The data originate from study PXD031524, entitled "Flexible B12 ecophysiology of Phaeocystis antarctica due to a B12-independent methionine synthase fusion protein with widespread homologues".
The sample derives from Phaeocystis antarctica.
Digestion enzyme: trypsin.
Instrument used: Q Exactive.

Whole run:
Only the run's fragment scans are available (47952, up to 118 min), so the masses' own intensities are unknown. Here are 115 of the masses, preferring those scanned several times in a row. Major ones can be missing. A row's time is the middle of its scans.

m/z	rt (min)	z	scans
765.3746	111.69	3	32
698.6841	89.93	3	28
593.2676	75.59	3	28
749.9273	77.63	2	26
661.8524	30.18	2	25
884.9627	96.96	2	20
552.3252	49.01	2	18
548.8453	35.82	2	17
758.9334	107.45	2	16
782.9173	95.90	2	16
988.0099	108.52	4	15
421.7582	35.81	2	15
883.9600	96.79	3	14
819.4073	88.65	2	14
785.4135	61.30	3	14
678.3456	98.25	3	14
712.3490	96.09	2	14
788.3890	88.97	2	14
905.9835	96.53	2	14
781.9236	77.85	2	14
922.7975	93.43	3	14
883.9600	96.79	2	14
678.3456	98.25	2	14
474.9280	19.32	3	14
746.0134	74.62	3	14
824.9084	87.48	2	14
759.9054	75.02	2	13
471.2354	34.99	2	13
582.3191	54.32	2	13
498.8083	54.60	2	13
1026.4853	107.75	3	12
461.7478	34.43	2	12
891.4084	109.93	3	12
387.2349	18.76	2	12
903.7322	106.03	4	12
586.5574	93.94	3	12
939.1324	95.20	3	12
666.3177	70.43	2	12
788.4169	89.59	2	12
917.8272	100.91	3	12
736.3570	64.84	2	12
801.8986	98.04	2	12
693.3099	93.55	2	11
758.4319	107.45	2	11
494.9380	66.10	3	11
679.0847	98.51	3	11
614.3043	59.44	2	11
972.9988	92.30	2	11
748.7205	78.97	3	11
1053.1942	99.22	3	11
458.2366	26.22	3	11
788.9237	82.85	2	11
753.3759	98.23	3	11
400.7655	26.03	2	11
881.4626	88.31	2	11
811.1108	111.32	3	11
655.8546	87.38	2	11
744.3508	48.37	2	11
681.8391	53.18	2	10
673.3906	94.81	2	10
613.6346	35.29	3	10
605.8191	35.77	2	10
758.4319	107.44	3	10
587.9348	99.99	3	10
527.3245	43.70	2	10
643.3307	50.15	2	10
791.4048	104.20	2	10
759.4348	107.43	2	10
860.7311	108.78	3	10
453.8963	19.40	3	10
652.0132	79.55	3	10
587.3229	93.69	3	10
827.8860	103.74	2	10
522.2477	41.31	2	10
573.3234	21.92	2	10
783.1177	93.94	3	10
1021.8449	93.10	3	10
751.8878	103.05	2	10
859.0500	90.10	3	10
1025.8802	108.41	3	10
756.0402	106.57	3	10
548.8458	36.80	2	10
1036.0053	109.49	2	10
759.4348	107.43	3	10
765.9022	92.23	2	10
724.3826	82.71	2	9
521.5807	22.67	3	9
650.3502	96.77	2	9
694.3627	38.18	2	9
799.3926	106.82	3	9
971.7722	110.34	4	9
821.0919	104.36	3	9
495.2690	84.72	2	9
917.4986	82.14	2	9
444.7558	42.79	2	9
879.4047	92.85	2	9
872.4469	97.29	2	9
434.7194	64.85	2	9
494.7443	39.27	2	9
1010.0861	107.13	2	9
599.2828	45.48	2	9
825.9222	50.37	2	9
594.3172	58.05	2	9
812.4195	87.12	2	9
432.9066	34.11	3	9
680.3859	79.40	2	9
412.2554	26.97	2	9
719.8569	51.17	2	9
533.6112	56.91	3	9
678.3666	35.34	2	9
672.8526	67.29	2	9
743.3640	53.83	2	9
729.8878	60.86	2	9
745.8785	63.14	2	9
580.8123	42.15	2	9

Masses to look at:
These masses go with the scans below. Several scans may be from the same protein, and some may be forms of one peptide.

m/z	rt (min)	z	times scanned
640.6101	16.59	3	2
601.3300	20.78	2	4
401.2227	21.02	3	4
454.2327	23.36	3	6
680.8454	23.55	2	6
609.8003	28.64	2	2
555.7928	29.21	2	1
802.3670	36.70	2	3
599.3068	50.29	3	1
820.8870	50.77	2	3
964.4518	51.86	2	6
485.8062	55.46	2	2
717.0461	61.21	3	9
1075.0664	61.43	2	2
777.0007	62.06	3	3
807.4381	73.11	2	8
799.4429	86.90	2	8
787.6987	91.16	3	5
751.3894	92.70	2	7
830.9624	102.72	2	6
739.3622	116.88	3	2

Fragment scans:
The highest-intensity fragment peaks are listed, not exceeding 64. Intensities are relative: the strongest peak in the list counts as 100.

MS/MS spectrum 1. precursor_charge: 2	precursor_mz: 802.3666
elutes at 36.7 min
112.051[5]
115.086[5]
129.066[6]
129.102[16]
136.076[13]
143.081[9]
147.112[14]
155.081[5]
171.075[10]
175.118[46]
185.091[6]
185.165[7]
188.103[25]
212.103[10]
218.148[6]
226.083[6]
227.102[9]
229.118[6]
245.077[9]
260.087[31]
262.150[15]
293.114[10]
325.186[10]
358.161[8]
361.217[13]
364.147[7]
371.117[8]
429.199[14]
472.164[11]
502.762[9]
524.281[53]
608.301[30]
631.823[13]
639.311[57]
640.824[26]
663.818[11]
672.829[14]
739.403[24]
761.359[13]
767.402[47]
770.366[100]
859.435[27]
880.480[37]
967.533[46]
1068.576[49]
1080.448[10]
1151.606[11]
Interpretation: SGDEM[+15.9949]TSLKDYVSR
Reliability: 99%
Explained peaks:
770.366  p-CH4SO++
639.311  y5
524.281  y4
1068.576  y9
767.402  y6
967.533  y8
175.118  y1
880.480  y7
260.087  b3
608.301  y10++
640.824  y11-CH4SO++
262.150  y2
672.829  y11++
361.217  y3
136.076  Imm-Y
663.818  y11-H2O++
1151.606  y10-CH4SO
472.164  b5-CH4SO
1080.448  b10
245.077  DE internal
371.117  b4-H2O

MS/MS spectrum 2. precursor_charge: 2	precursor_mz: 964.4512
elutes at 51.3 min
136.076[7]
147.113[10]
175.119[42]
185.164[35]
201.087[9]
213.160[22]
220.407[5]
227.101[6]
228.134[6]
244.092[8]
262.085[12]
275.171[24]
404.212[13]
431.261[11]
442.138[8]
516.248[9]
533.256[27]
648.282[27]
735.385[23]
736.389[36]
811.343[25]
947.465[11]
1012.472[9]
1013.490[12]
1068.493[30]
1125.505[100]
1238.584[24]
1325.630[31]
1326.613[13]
Interpretation: VLENM[+15.9949]SIGGSLYDEEGAK
Reliability: 99%
Explained peaks:
1125.505  y11
185.164  a2
1325.630  y13
1068.493  y10
648.282  y6
533.256  y5
811.343  y7
1238.584  y12
275.171  y3
213.160  b2
404.212  y4
262.085  NM[+15.9949] internal
147.113  y1
244.092  EN internal
136.076  Imm-Y
228.134  IGG internal

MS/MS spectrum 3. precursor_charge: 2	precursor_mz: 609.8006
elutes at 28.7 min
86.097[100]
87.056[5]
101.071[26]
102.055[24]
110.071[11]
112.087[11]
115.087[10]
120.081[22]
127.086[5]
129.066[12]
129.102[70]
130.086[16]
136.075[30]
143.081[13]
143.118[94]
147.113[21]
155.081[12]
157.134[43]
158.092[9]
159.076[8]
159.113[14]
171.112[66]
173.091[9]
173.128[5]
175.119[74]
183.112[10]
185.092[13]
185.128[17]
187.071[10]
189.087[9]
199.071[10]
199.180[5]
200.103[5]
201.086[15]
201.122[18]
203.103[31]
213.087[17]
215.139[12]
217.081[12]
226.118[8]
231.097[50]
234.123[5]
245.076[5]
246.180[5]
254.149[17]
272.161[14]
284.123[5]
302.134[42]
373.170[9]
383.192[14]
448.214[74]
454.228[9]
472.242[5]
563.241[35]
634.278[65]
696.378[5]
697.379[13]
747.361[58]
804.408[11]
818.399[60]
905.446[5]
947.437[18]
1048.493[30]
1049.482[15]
Interpretation: AVTEALADGTDR
Reliability: 99%
Explained peaks:
86.097  Imm-L/I
143.118  a2
448.214  y4
175.119  y1
171.112  b2
634.278  y6
818.399  y8
747.361  y7
231.097  TE internal
157.134  AL-CO internal
302.134  TEA internal
563.241  y5
203.103  TE-CO internal
1048.493  y10
102.055  Imm-E
947.437  y9
201.122  VT internal
254.149  b3-H2O
213.087  TE-H2O internal
185.128  AL internal
201.086  EA internal
383.192  b4-H2O
272.161  b3
217.081  TD internal
112.087  Imm-R-NH3
187.071  AD internal
183.112  VT-H2O internal
199.071  TD-H2O internal
173.091  EA-CO internal
158.092  y1-NH3
189.087  TD-CO internal
454.228  b5-H2O
159.076  GT internal
173.128  VT-CO internal
284.123  TEA-H2O internal
472.242  b5

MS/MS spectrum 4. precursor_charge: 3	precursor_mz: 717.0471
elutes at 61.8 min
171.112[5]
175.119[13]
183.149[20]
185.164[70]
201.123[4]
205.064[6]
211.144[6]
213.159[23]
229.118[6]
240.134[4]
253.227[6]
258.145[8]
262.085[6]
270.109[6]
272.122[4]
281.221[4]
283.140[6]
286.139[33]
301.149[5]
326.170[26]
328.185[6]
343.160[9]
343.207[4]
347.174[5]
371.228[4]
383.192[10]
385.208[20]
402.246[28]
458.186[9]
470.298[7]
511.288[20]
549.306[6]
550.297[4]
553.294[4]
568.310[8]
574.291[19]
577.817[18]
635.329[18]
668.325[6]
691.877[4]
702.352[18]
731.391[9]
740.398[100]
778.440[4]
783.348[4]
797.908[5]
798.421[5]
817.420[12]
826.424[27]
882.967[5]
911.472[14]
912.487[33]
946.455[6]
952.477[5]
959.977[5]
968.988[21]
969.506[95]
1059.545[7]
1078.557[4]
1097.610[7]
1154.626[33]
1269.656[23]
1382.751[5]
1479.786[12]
Interpretation: VIDGLGDPIDGKGPIQGDVQR
Reliability: 99%
Explained peaks:
740.398  y14++
969.506  y9
185.164  a2
912.487  y8
286.139  IDG internal
1154.626  y11
402.246  y3
826.424  y16++
326.170  DPI internal
213.159  b2
1269.656  y12
968.988  y19++
511.288  PIDGK internal
385.208  b4
183.149  PI-CO internal
574.291  y5
577.817  y11++
635.329  y12++
702.352  y6
911.472  y18++
175.119  y1
817.420  y16-H2O++
1479.786  y14
383.192  LGDP internal
731.391  y14-H2O++
343.160  DVQ internal
568.310  PIDGKG internal
1097.610  y10
270.109  GDP internal
229.118  ID internal
549.306  y10++
211.144  PI internal
328.185  b3
171.112  GL internal
301.149  DGK internal
882.967  y17++
959.977  y19-H2O++
797.908  y15++
952.477  y9-NH3
1382.751  y13
201.123  ID-CO internal
272.122  GDV internal
691.877  y13++

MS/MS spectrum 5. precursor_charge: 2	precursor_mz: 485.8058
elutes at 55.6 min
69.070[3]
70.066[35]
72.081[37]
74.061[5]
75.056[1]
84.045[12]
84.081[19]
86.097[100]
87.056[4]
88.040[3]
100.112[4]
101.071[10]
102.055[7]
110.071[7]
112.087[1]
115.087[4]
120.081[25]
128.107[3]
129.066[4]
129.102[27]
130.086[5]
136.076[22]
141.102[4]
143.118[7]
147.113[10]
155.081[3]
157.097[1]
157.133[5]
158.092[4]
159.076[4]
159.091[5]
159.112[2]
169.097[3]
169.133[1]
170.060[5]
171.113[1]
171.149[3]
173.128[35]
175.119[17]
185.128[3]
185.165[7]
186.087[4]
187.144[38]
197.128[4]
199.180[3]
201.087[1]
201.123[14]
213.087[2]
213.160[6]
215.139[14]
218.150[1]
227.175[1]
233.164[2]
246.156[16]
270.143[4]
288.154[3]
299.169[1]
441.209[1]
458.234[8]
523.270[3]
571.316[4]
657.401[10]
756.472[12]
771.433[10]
Interpretation: TIVGIQLAR
Reliability: 98%
Explained peaks:
86.097  Imm-L/I
187.144  a2
72.081  Imm-V
129.102  VG-CO internal
175.119  y1
246.156  y2
215.139  b2
756.472  y7
84.045  Imm-Q-NH3
657.401  y6
101.071  Imm-Q
143.118  GI-CO internal
185.165  IV-CO internal
213.160  IV internal
74.061  a1
157.133  LA-CO internal
158.092  y1-NH3
197.128  b2-H2O
185.128  LA internal
171.113  GI internal
157.097  VG internal
112.087  Imm-R-NH3
299.169  GIQ internal

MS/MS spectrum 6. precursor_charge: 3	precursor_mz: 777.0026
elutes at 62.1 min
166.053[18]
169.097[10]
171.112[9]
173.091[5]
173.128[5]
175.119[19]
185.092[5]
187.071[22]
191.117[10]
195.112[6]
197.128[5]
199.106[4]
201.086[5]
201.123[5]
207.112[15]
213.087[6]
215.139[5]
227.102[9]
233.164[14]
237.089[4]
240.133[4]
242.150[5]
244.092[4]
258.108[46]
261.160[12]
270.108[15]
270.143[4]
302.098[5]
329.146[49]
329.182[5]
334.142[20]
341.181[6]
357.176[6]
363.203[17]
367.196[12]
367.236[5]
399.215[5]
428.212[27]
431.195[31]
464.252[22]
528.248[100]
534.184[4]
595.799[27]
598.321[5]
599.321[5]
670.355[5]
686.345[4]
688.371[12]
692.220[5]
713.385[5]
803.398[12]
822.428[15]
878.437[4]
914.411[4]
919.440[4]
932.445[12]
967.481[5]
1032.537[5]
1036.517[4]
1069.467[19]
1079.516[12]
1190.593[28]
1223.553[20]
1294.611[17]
Interpretation: DAAAVIADDAM[+15.9949]GDVDEPEPPPAM[+15.9949]
Reliability: 90%
Explained peaks:
528.248  y5
329.146  b4
258.108  b3
431.195  y4
428.212  b5
187.071  b2
464.252  y5-CH4SO
334.142  y3
166.053  y1
363.203  PPPA internal
367.196  y4-CH4SO
302.098  ADD internal
173.091  y2-CH4SO
242.150  AAV internal
237.089  y2
270.143  y3-CH4SO

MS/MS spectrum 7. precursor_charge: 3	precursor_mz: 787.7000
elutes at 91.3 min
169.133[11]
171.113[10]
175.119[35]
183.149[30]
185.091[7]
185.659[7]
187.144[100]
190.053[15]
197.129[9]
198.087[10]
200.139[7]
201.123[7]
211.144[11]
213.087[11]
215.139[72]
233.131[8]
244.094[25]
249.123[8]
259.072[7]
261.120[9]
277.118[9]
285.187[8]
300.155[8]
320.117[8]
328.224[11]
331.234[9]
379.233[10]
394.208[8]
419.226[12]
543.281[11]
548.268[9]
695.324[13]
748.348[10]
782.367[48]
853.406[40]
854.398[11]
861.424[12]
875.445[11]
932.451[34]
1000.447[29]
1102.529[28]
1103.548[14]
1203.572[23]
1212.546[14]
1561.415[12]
Interpretation: TIIWNGPM[+15.9949]GVFEM[+15.9949]ASFENGTK
Reliability: 90%
Explained peaks:
187.144  a2
215.139  b2
782.367  y7
853.406  y8
1000.447  y9
244.094  EN internal
1212.546  y11-CH4SO
419.226  y4
328.224  b3
548.268  y5
277.118  FE internal
197.129  b2-H2O
249.123  FE-CO internal

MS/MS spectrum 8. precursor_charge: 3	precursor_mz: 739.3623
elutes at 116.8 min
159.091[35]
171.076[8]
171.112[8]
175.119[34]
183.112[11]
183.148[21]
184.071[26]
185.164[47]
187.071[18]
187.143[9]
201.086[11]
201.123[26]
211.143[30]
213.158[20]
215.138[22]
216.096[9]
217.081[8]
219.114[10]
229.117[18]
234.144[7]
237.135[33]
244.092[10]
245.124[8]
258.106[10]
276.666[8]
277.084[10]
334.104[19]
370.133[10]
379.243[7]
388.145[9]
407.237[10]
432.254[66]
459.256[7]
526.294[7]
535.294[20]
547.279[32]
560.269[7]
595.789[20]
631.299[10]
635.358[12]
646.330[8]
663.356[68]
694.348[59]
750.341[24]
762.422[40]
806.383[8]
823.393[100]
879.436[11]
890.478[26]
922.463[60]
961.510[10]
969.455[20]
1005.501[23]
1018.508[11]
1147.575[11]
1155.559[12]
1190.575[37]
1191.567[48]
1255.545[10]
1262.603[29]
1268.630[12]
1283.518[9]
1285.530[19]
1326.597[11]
Interpretation: VHGLQQVQAGEM[+15.9949]VEFDSGLR
Reliability: 99%
Explained peaks:
823.393  y7
663.356  b6
432.254  y4
922.463  y8
694.348  y6
762.422  b7
175.119  y1
237.135  b2
547.279  y5
1262.603  y12-CH4SO
890.478  b8
201.123  VE-CO internal
1005.501  y9-CH4SO
535.294  b5
334.104  GEM[+15.9949] internal
187.071  GE internal
229.117  VE internal
635.358  a6
1326.597  y12
1147.575  b11
1255.545  y11
277.084  EM[+15.9949] internal
258.106  AGE internal
407.237  b4
961.510  b9
646.330  b6-NH3
171.112  GL internal
379.243  a4

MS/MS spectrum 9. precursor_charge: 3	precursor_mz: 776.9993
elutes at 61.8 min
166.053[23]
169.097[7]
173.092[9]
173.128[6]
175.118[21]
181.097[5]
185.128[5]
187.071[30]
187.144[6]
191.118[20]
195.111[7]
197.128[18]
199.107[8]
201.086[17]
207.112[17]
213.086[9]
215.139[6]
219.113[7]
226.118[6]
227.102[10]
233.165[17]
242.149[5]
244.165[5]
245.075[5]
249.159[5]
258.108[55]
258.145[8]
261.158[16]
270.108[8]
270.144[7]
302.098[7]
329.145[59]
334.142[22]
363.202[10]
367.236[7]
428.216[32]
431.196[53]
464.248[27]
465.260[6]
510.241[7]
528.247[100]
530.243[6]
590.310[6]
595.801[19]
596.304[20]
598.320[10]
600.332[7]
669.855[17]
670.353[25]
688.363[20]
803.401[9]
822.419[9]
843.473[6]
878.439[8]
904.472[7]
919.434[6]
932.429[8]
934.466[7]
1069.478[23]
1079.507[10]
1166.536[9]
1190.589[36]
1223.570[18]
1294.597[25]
The same precursor as scan 6 and at about the same time. Shared peaks include scan 6's b2, b3, b4, b5, y1, y3, y4 and y5.
Interpretation: DAAAVIADDAM[+15.9949]GDVDEPEPPPAM[+15.9949]
Reliability: 90%
Explained peaks:
528.247  y5
329.145  b4
258.108  b3
431.196  y4
428.216  b5
187.071  b2
464.248  y5-CH4SO
166.053  y1
334.142  y3
363.202  PPPA internal
173.092  y2-CH4SO
270.144  y3-CH4SO
302.098  ADD internal
242.149  AAV internal

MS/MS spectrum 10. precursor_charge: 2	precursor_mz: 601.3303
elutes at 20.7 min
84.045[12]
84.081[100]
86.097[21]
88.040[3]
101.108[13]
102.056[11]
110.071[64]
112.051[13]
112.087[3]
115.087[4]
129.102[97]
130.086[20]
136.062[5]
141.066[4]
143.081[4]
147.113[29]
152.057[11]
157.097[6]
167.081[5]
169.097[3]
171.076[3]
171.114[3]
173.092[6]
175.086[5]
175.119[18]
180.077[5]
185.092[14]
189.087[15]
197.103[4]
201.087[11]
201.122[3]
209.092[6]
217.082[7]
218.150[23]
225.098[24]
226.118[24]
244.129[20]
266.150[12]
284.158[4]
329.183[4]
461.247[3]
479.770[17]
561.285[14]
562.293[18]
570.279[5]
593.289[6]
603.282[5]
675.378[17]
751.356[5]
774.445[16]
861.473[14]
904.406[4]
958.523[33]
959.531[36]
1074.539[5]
Interpretation: KDPSVITNTAR
Reliability: 99%
Explained peaks:
84.081  Imm-K-NH3
959.531  y9 isotope
958.523  y9
226.118  b2-H2O
86.097  Imm-L/I
244.129  b2
175.119  y1
562.293  y5
675.378  y6
479.770  y9++
774.445  y7
861.473  y8
101.108  a1
266.150  PSV-H2O internal
329.183  ITN internal
284.158  PSV internal
461.247  y4
112.087  Imm-R-NH3
88.040  Imm-D

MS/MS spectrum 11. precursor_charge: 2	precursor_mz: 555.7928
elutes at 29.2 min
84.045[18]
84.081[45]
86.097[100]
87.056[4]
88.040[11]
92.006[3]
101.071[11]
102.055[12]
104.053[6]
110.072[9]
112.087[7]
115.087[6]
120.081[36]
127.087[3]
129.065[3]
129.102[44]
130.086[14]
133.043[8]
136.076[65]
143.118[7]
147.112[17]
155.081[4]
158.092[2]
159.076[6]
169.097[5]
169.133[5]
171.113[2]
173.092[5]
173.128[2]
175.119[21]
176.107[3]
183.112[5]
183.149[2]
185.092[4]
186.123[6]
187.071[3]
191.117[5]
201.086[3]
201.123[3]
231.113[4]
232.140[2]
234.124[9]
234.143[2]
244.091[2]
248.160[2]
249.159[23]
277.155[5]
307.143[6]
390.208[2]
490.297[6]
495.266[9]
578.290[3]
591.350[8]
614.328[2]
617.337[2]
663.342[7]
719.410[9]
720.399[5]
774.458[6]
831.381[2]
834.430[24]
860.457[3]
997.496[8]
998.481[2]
Interpretation: IYDQTLTTR
Reliability: 99%
Explained peaks:
86.097  Imm-L/I
136.076  Imm-Y
834.430  y7
249.159  a2
175.119  y1
84.045  Imm-Q-NH3
88.040  Imm-D
101.071  Imm-Q
719.410  y6
997.496  y8
591.350  y5
112.087  Imm-R-NH3
490.297  y4
277.155  b2
158.092  y1-NH3
244.091  DQ internal

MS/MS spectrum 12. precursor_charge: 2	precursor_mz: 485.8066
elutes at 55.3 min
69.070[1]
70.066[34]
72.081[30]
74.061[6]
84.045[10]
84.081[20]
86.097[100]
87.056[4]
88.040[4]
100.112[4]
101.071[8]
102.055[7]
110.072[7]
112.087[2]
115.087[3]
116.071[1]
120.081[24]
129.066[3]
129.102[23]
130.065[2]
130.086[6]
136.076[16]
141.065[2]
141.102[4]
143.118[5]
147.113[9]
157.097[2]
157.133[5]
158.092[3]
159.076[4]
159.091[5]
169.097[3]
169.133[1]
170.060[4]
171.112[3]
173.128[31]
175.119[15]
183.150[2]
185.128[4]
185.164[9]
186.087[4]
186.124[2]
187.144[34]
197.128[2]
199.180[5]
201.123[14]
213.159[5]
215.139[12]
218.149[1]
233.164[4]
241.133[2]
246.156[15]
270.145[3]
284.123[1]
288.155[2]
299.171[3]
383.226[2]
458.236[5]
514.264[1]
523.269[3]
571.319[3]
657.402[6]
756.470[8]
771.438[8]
The same precursor as scan 5 and at about the same time. The peaks in common include that scan's b2, y1, y2, y6 and y7.
Interpretation: TIVGIQLAR
Reliability: 95%
Explained peaks:
86.097  Imm-L/I
187.144  a2
72.081  Imm-V
129.102  VG-CO internal
246.156  y2
175.119  y1
215.139  b2
84.045  Imm-Q-NH3
185.164  IV-CO internal
101.071  Imm-Q
756.470  y7
657.402  y6
74.061  a1
143.118  GI-CO internal
157.133  LA-CO internal
213.159  IV internal
185.128  LA internal
158.092  y1-NH3
171.112  GI internal
299.171  GIQ internal
112.087  Imm-R-NH3
197.128  b2-H2O
157.097  VG internal

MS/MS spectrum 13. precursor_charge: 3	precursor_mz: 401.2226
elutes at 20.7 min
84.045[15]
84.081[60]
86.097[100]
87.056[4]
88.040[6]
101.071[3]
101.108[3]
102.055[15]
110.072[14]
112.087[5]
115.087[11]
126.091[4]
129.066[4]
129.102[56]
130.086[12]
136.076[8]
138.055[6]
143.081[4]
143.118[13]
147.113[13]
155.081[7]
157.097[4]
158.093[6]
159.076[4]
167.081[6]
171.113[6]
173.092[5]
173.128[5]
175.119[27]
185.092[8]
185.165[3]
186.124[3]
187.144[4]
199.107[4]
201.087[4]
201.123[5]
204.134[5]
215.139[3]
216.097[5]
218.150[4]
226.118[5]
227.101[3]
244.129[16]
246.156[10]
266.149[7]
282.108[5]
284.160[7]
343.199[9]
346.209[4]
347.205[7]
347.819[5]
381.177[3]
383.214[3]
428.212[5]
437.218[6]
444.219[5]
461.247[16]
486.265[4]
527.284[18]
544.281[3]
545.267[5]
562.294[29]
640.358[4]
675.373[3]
The same neutral mass as scan 10, in a different charge state and at about the same time. Shared peaks include that scan's b2, y1, y4, y5 and y6.
Interpretation: KDPSVITNTAR
Reliability: 99%
Explained peaks:
86.097  Imm-L/I
84.081  Imm-K-NH3
562.294  y5
175.119  y1
527.284  b5
461.247  y4
244.129  b2
246.156  y2
185.092  PS internal
347.205  y3
155.081  TA-H2O internal
266.149  PSV-H2O internal
284.160  PSV internal
158.093  y1-NH3
167.081  PS-H2O internal
88.040  Imm-D
428.212  b4
545.267  y5-NH3
444.219  y4-NH3
216.097  TN internal
226.118  b2-H2O
173.092  TA internal
112.087  Imm-R-NH3
87.056  Imm-N
187.144  IT-CO internal
640.358  b6
157.097  PS-CO internal
215.139  IT internal
544.281  y5-H2O
101.108  a1
675.373  y6
227.101  b2-NH3

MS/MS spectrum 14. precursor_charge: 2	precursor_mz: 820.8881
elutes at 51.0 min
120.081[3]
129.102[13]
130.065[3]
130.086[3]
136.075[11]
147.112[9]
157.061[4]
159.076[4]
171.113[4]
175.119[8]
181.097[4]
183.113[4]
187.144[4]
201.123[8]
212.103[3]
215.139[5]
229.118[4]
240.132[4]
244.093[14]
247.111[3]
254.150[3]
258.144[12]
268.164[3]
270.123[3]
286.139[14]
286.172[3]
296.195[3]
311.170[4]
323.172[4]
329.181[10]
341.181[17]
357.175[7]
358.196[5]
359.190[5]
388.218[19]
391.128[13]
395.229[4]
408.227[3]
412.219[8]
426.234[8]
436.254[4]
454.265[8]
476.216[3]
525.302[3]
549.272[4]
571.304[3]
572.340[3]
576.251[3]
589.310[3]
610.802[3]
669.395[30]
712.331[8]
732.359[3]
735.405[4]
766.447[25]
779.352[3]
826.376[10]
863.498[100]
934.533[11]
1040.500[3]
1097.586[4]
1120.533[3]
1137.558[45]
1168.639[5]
Interpretation: IDGAM[+15.9949]PTINYC[+57.0215]LEK
Reliability: 99%
Explained peaks:
1137.558  y9
286.139  b3
244.093  DGA internal
391.128  DGAM[+15.9949] internal
129.102  y1-H2O
258.144  a3
136.075  Imm-Y
329.181  a4
826.376  y6
147.112  y1
201.123  a2
426.234  PTIN internal
712.331  y5
357.175  b4
549.272  y4
229.118  b2
130.086  y1-NH3
1120.533  y9-NH3
1040.500  y8
Looks chimeric with: SAVTIAYAPPPPTVQK (2+), giving b2 159.076, b4 359.190, y5 572.340, y6 669.395, y7 766.447, y8 863.498, y9 934.533, y11 1168.639

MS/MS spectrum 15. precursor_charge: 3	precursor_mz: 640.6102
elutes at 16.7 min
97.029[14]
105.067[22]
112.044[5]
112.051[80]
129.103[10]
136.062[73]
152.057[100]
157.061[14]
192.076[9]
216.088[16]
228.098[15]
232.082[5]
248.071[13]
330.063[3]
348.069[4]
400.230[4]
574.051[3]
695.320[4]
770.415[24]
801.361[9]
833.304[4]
Interpretation: SC[+57.0215]APDC[+57.0215]GGGC[+57.0215]KPATTPQR
Reliability: 90%
Explained peaks:
770.415  y7
248.071  b2
801.361  y15++
695.320  y13++
400.230  y3

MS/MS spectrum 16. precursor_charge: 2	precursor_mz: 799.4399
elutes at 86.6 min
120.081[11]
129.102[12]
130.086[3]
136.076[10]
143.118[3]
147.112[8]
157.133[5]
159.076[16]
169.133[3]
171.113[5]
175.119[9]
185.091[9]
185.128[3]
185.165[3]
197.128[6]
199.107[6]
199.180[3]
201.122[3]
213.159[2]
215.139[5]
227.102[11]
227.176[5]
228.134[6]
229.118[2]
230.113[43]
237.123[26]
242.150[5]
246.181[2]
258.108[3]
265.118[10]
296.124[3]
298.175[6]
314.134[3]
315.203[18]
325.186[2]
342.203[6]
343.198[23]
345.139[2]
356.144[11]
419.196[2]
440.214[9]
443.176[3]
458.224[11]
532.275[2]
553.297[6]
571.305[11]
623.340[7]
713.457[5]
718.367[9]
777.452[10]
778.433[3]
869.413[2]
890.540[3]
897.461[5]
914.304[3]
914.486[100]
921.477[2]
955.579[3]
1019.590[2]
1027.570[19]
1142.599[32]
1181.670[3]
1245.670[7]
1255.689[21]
Interpretation: TGAIIDIPVGQGMLGR
Reliability: 99%
Explained peaks:
914.486  y9
230.113  b3
1142.599  y11
343.198  b4
1255.689  y12
1027.570  y10
315.203  a4
159.076  b2
571.305  b6
175.119  y1
718.367  y7
553.297  b6-H2O
342.203  IID internal
197.128  PV internal
897.461  y9-NH3
157.133  AI-CO internal
242.150  GAI internal
171.113  LG internal
227.176  II internal
185.128  AI internal
199.180  II-CO internal
143.118  LG-CO internal
169.133  PV-CO internal
201.122  ID-CO internal
325.186  b4-H2O
229.118  ID internal

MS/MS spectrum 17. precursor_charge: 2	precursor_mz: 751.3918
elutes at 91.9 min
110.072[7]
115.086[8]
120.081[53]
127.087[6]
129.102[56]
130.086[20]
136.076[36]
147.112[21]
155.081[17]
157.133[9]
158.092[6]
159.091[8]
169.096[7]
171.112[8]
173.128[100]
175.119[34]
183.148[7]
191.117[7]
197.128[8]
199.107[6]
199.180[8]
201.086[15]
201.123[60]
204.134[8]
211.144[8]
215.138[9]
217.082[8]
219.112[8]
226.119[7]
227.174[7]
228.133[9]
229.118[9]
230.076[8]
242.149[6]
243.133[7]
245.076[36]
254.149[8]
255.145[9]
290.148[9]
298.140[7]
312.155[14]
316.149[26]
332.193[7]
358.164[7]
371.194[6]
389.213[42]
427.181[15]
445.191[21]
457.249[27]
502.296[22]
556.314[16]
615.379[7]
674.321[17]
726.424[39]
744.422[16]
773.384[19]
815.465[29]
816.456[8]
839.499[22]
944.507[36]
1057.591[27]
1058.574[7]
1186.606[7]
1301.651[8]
Interpretation: SLDEIEAELLGGQK
Reliability: 99%
Explained peaks:
173.128  a2
201.123  b2
129.102  y1-H2O
389.213  y4
245.076  DE internal
944.507  y9
815.465  y8
1057.591  y10
316.149  b3
502.296  y5
147.112  y1
445.191  b4
130.086  y1-NH3
744.422  y7
201.086  EA internal
427.181  b4-H2O
229.118  LD internal
228.133  LGG internal
215.138  EI-CO internal
171.112  LG internal
199.180  LL-CO internal
1301.651  y12
217.082  DE-CO internal
615.379  y6
243.133  EI internal
332.193  y3
227.174  LL internal
298.140  b3-H2O

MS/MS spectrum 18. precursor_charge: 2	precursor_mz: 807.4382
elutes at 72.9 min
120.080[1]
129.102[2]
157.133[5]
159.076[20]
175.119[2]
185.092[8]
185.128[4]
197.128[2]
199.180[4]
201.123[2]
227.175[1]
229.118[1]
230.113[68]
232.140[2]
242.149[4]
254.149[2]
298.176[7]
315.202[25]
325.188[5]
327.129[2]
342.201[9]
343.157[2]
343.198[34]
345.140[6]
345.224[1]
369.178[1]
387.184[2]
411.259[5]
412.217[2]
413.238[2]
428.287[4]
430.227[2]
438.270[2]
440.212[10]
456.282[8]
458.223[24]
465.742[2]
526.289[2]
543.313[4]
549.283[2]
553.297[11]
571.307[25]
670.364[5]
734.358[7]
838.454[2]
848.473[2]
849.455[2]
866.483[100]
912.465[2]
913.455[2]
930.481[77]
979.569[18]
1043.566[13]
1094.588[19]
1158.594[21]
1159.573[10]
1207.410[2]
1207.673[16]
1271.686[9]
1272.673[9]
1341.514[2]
Relative to scan 16, the neutral mass is about 16.00 Da heavier. Recurring here: that scan's b2, b3, b4, b6 and y1. Moved by the same mass: scan 16's y7 to 734.358, y9 to 930.481, y10 to 1043.566, y11 to 1158.594, y12 to 1271.686.
Interpretation: TGAIIDIPVGQGM[+15.9949]LGR
Reliability: 99%
Explained peaks:
866.483  y9-CH4SO
930.481  y9
230.113  b3
343.198  b4
315.202  a4
571.307  b6
1158.594  y11
159.076  b2
1094.588  y11-CH4SO
979.569  y10-CH4SO
1207.673  y12-CH4SO
1043.566  y10
553.297  b6-H2O
1271.686  y12
342.201  IID internal
456.282  b5
734.358  y7
670.364  y7-CH4SO
157.133  AI-CO internal
325.188  b4-H2O
199.180  II-CO internal
543.313  a6
242.149  GAI internal
185.128  AI internal
428.287  a5
413.238  AIID internal
175.119  y1
913.455  y9-NH3
438.270  b5-H2O
549.283  y5
254.149  PVG internal
232.140  y2
197.128  PV internal
201.123  ID-CO internal
465.742  y9++
229.118  ID internal
227.175  II internal
345.224  y3

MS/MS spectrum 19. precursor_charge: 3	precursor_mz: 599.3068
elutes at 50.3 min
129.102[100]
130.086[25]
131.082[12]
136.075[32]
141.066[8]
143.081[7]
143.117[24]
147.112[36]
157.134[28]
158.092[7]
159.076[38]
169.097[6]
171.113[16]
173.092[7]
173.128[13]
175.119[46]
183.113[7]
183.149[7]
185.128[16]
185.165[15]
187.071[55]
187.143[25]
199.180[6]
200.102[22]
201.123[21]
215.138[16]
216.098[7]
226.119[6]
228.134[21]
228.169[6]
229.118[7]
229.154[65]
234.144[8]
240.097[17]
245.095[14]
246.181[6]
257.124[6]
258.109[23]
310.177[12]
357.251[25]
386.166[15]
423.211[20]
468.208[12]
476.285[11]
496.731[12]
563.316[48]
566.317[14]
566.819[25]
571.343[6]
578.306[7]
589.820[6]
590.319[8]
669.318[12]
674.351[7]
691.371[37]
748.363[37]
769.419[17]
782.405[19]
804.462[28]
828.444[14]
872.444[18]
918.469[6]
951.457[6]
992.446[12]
Interpretation: ALDRYEPM[+15.9949]LQSTSLR
Reliability: 99%
Explained peaks:
563.316  y5
175.119  y1
691.371  y6
748.363  b6
136.075  Imm-Y
804.462  y7
157.134  a2
423.211  b7++
185.128  b2
496.731  b8++
992.446  b8
476.285  y4
674.351  y6-NH3
158.092  y1-NH3

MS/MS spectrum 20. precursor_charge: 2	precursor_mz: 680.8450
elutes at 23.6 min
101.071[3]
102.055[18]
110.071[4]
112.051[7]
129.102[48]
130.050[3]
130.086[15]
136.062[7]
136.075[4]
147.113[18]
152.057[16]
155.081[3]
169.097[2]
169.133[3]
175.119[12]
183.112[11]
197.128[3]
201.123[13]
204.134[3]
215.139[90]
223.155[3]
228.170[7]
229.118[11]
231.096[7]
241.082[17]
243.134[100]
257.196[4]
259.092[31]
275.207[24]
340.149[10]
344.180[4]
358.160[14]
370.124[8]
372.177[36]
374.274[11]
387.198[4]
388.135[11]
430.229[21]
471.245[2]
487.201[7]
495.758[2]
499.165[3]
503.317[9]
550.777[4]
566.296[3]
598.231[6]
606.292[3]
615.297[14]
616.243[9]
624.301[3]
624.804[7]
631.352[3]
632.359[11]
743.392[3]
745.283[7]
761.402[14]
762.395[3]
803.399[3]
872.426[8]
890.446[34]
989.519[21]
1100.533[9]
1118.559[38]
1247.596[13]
Interpretation: IEEVEEEEVKK
Reliability: 99%
Explained peaks:
243.134  b2
215.139  a2
129.102  y1-H2O
1118.559  y9
372.177  b3
890.446  y7
259.092  EE internal
275.207  y2
989.519  y8
102.055  Imm-E
147.113  y1
241.082  EE-H2O internal
130.086  y1-NH3
761.402  y6
615.297  y10-H2O++
358.160  EEV internal
1247.596  y10
201.123  EV-CO internal
374.274  y3
229.118  EV internal
388.135  EEE internal
632.359  y5
340.149  EEV-H2O internal
1100.533  y9-H2O
503.317  y4
872.426  y7-H2O
370.124  EEE-H2O internal
487.201  EEVE internal
228.170  VK internal
231.096  EE-CO internal
550.777  y9-H2O++
344.180  a3
257.196  y2-H2O
743.392  y6-H2O
624.301  y10++
471.245  b4

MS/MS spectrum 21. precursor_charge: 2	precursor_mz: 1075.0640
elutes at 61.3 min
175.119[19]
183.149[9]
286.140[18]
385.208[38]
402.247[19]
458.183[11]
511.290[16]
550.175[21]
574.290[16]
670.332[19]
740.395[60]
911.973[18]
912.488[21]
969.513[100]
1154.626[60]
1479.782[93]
Same neutral mass as scan 4, at another charge and at about the same time. Shared peaks include that scan's y1, y3, y5, y8, y9, y11, y14 and y14++.
Interpretation: VIDGLGDPIDGKGPIQGDVQR
Reliability: 90%
Explained peaks:
969.513  y9
1479.782  y14
740.395  y14++
1154.626  y11
385.208  b4
912.488  y8
670.332  b7
175.119  y1
402.247  y3
286.140  IDG internal
574.290  y5
511.290  PIDGK internal

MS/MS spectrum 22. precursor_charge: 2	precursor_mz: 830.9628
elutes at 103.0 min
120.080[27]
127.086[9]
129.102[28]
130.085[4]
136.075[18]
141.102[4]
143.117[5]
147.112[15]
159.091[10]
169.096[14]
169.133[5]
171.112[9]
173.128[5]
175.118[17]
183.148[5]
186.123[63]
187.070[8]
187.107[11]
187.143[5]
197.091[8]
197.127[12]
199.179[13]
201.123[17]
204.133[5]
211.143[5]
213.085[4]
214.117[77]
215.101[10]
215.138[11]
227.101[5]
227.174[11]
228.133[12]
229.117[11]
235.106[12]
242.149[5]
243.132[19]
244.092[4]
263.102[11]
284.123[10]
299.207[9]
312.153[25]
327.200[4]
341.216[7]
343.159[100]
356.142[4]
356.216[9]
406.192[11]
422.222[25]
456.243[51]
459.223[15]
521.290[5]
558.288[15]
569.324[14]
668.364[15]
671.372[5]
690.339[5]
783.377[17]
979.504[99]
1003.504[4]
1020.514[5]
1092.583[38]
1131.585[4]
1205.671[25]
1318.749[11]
Interpretation: NVEIILPVDFVTSSK
Reliability: 99%
Explained peaks:
343.159  b3
979.504  y9
214.117  b2
186.123  a2
456.243  b4
1092.583  y10
129.102  y1-H2O
120.080  Imm-F
422.222  y4
312.153  PVD internal
1205.671  y11
243.132  EI internal
783.377  y7
201.123  VT internal
459.223  PVDF internal
668.364  y6
147.112  y1
558.288  PVDFV internal
569.324  b5
199.179  II-CO internal
235.106  DF-CO internal
197.127  PV internal
229.117  VE internal
227.174  II internal
1318.749  y12
187.107  VD-CO internal
215.138  EI-CO internal
263.102  DF internal
215.101  VD internal
356.216  EII internal
197.091  b2-NH3
169.133  PV-CO internal
183.148  LP-CO internal
211.143  LP internal
173.128  VT-CO internal
521.290  y5
130.085  y1-NH3

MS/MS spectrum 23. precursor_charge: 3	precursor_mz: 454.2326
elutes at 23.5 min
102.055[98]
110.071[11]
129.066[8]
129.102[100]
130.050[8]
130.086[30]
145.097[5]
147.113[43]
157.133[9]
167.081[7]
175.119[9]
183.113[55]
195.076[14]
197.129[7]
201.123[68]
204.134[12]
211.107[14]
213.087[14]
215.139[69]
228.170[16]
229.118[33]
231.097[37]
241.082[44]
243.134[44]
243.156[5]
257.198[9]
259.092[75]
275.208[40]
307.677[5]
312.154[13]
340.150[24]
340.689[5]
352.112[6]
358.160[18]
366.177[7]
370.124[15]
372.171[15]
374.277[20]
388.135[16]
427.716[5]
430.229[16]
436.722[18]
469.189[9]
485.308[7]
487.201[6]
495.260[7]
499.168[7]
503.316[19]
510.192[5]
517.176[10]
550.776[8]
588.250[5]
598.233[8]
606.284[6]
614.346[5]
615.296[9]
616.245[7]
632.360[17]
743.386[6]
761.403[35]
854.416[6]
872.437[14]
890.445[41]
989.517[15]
Same neutral mass as scan 20, in a different charge state and at about the same time. The peaks in common include that scan's y1, y2, y3, y4, y5, y6, y7 and y8.
Interpretation: IEEVEEEEVKK
Reliability: 99%
Explained peaks:
129.102  y1-H2O
102.055  Imm-E
215.139  a2
243.134  b2
147.113  y1
890.445  y7
275.208  y2
761.403  y6
130.086  y1-NH3
340.150  EEV-H2O internal
374.277  y3
503.316  y4
436.722  y7-H2O++
358.160  EEV internal
632.360  y5
388.135  EEE internal
370.124  EEE-H2O internal
989.517  y8
872.437  y7-H2O
517.176  EEEE internal
257.198  y2-H2O
615.296  y10-H2O++
550.776  y9-H2O++
485.308  y4-H2O
495.260  y8++
487.201  EEVE internal
743.386  y6-H2O
307.677  y5-H2O++
614.346  y5-H2O
243.156  y4-H2O++

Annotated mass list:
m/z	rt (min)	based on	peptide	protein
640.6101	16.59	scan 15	SC[+57.0215]APDC[+57.0215]GGGC[+57.0215]KPATTPQR	Uncharacterized protein (A0A7S0HCT9)
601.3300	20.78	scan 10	KDPSVITNTAR	Phosphoglycerate kinase (A0A7S0HER1)
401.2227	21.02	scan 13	KDPSVITNTAR	Phosphoglycerate kinase (A0A7S0HER1)
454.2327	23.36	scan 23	IEEVEEEEVKK	Histidine kinase/HSP90-like ATPase domain-containing protein (A0A6T7NR60)
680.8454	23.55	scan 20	IEEVEEEEVKK	Histidine kinase/HSP90-like ATPase domain-containing protein (A0A6T7NR60)
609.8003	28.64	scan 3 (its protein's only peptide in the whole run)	AVTEALADGTDR	DUF1995 domain-containing protein (A0A7S0HMG2) (rests on one peptide)
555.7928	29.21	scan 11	IYDQTLTTR	Uncharacterized protein (A0A7S0HCT9)
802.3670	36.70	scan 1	SGDEM[+15.9949]TSLKDYVSR	Histidine kinase/HSP90-like ATPase domain-containing protein (A0A6T7NR60)
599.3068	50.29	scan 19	ALDRYEPM[+15.9949]LQSTSLR	Uncharacterized protein (A0A6T7RXJ0)
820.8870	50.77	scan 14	IDGAM[+15.9949]PTINYC[+57.0215]LEK	Phosphoglycerate kinase (A0A7S0HER1)
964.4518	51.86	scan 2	VLENM[+15.9949]SIGGSLYDEEGAK	Phosphoglycerate kinase (A0A7S0HER1)
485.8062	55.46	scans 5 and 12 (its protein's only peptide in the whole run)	TIVGIQLAR	Uncharacterized protein (A0A7S0H7H9) (rests on one peptide)
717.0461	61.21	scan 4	VIDGLGDPIDGKGPIQGDVQR	ATP synthase subunit alpha (A0A7S0HS29)
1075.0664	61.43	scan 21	VIDGLGDPIDGKGPIQGDVQR	ATP synthase subunit alpha (A0A7S0HS29)
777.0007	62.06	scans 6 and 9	DAAAVIADDAM[+15.9949]GDVDEPEPPPAM[+15.9949]	Uncharacterized protein (A0A6T7RXJ0)
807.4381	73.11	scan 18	TGAIIDIPVGQGM[+15.9949]LGR	ATP synthase subunit alpha (A0A7S0HS29)
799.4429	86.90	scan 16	TGAIIDIPVGQGMLGR	ATP synthase subunit alpha (A0A7S0HS29)
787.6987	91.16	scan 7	TIIWNGPM[+15.9949]GVFEM[+15.9949]ASFENGTK	Phosphoglycerate kinase (A0A7S0HER1)
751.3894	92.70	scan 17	SLDEIEAELLGGQK	Glycerol-3-phosphate dehydrogenase [NAD(+)] (A0A7S0I2A4)
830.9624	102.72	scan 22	NVEIILPVDFVTSSK	Phosphoglycerate kinase (A0A7S0HER1)
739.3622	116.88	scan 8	VHGLQQVQAGEM[+15.9949]VEFDSGLR	ATP synthase subunit alpha (A0A7S0HS29)

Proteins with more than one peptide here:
- Scans 1, 20 and 23: 2 peptides of Histidine kinase/HSP90-like ATPase domain-containing protein (PANT1444_LOCUS2762, A0A6T7NR60). These scans cover residues 242-252 and 450-463 of its 707 residues.
- Scans 2, 7, 10, 13, 14 and 22: 5 peptides of Phosphoglycerate kinase (PANT1444_LOCUS7628, A0A7S0HER1). These scans cover residues 43-67, 260-277, 290-304 and 346-366 of its 430 residues.
- Scans 4, 8, 16, 18 and 21: 3 peptides of ATP synthase subunit alpha (PANT1444_LOCUS12578, A0A7S0HS29). These scans cover residues 92-111 and 142-178 of its 565 residues.
- Scans 6, 9 and 19: 2 peptides of Uncharacterized protein (PANT1444_LOCUS11019, A0A6T7RXJ0). These scans cover residues 85-99 and 176-198 of its 198 residues.
- Scans 11 and 15: 2 peptides of Uncharacterized protein (PANT1444_LOCUS1720, A0A7S0HCT9). These scans cover residues 227-235 and 679-696 of its 716 residues.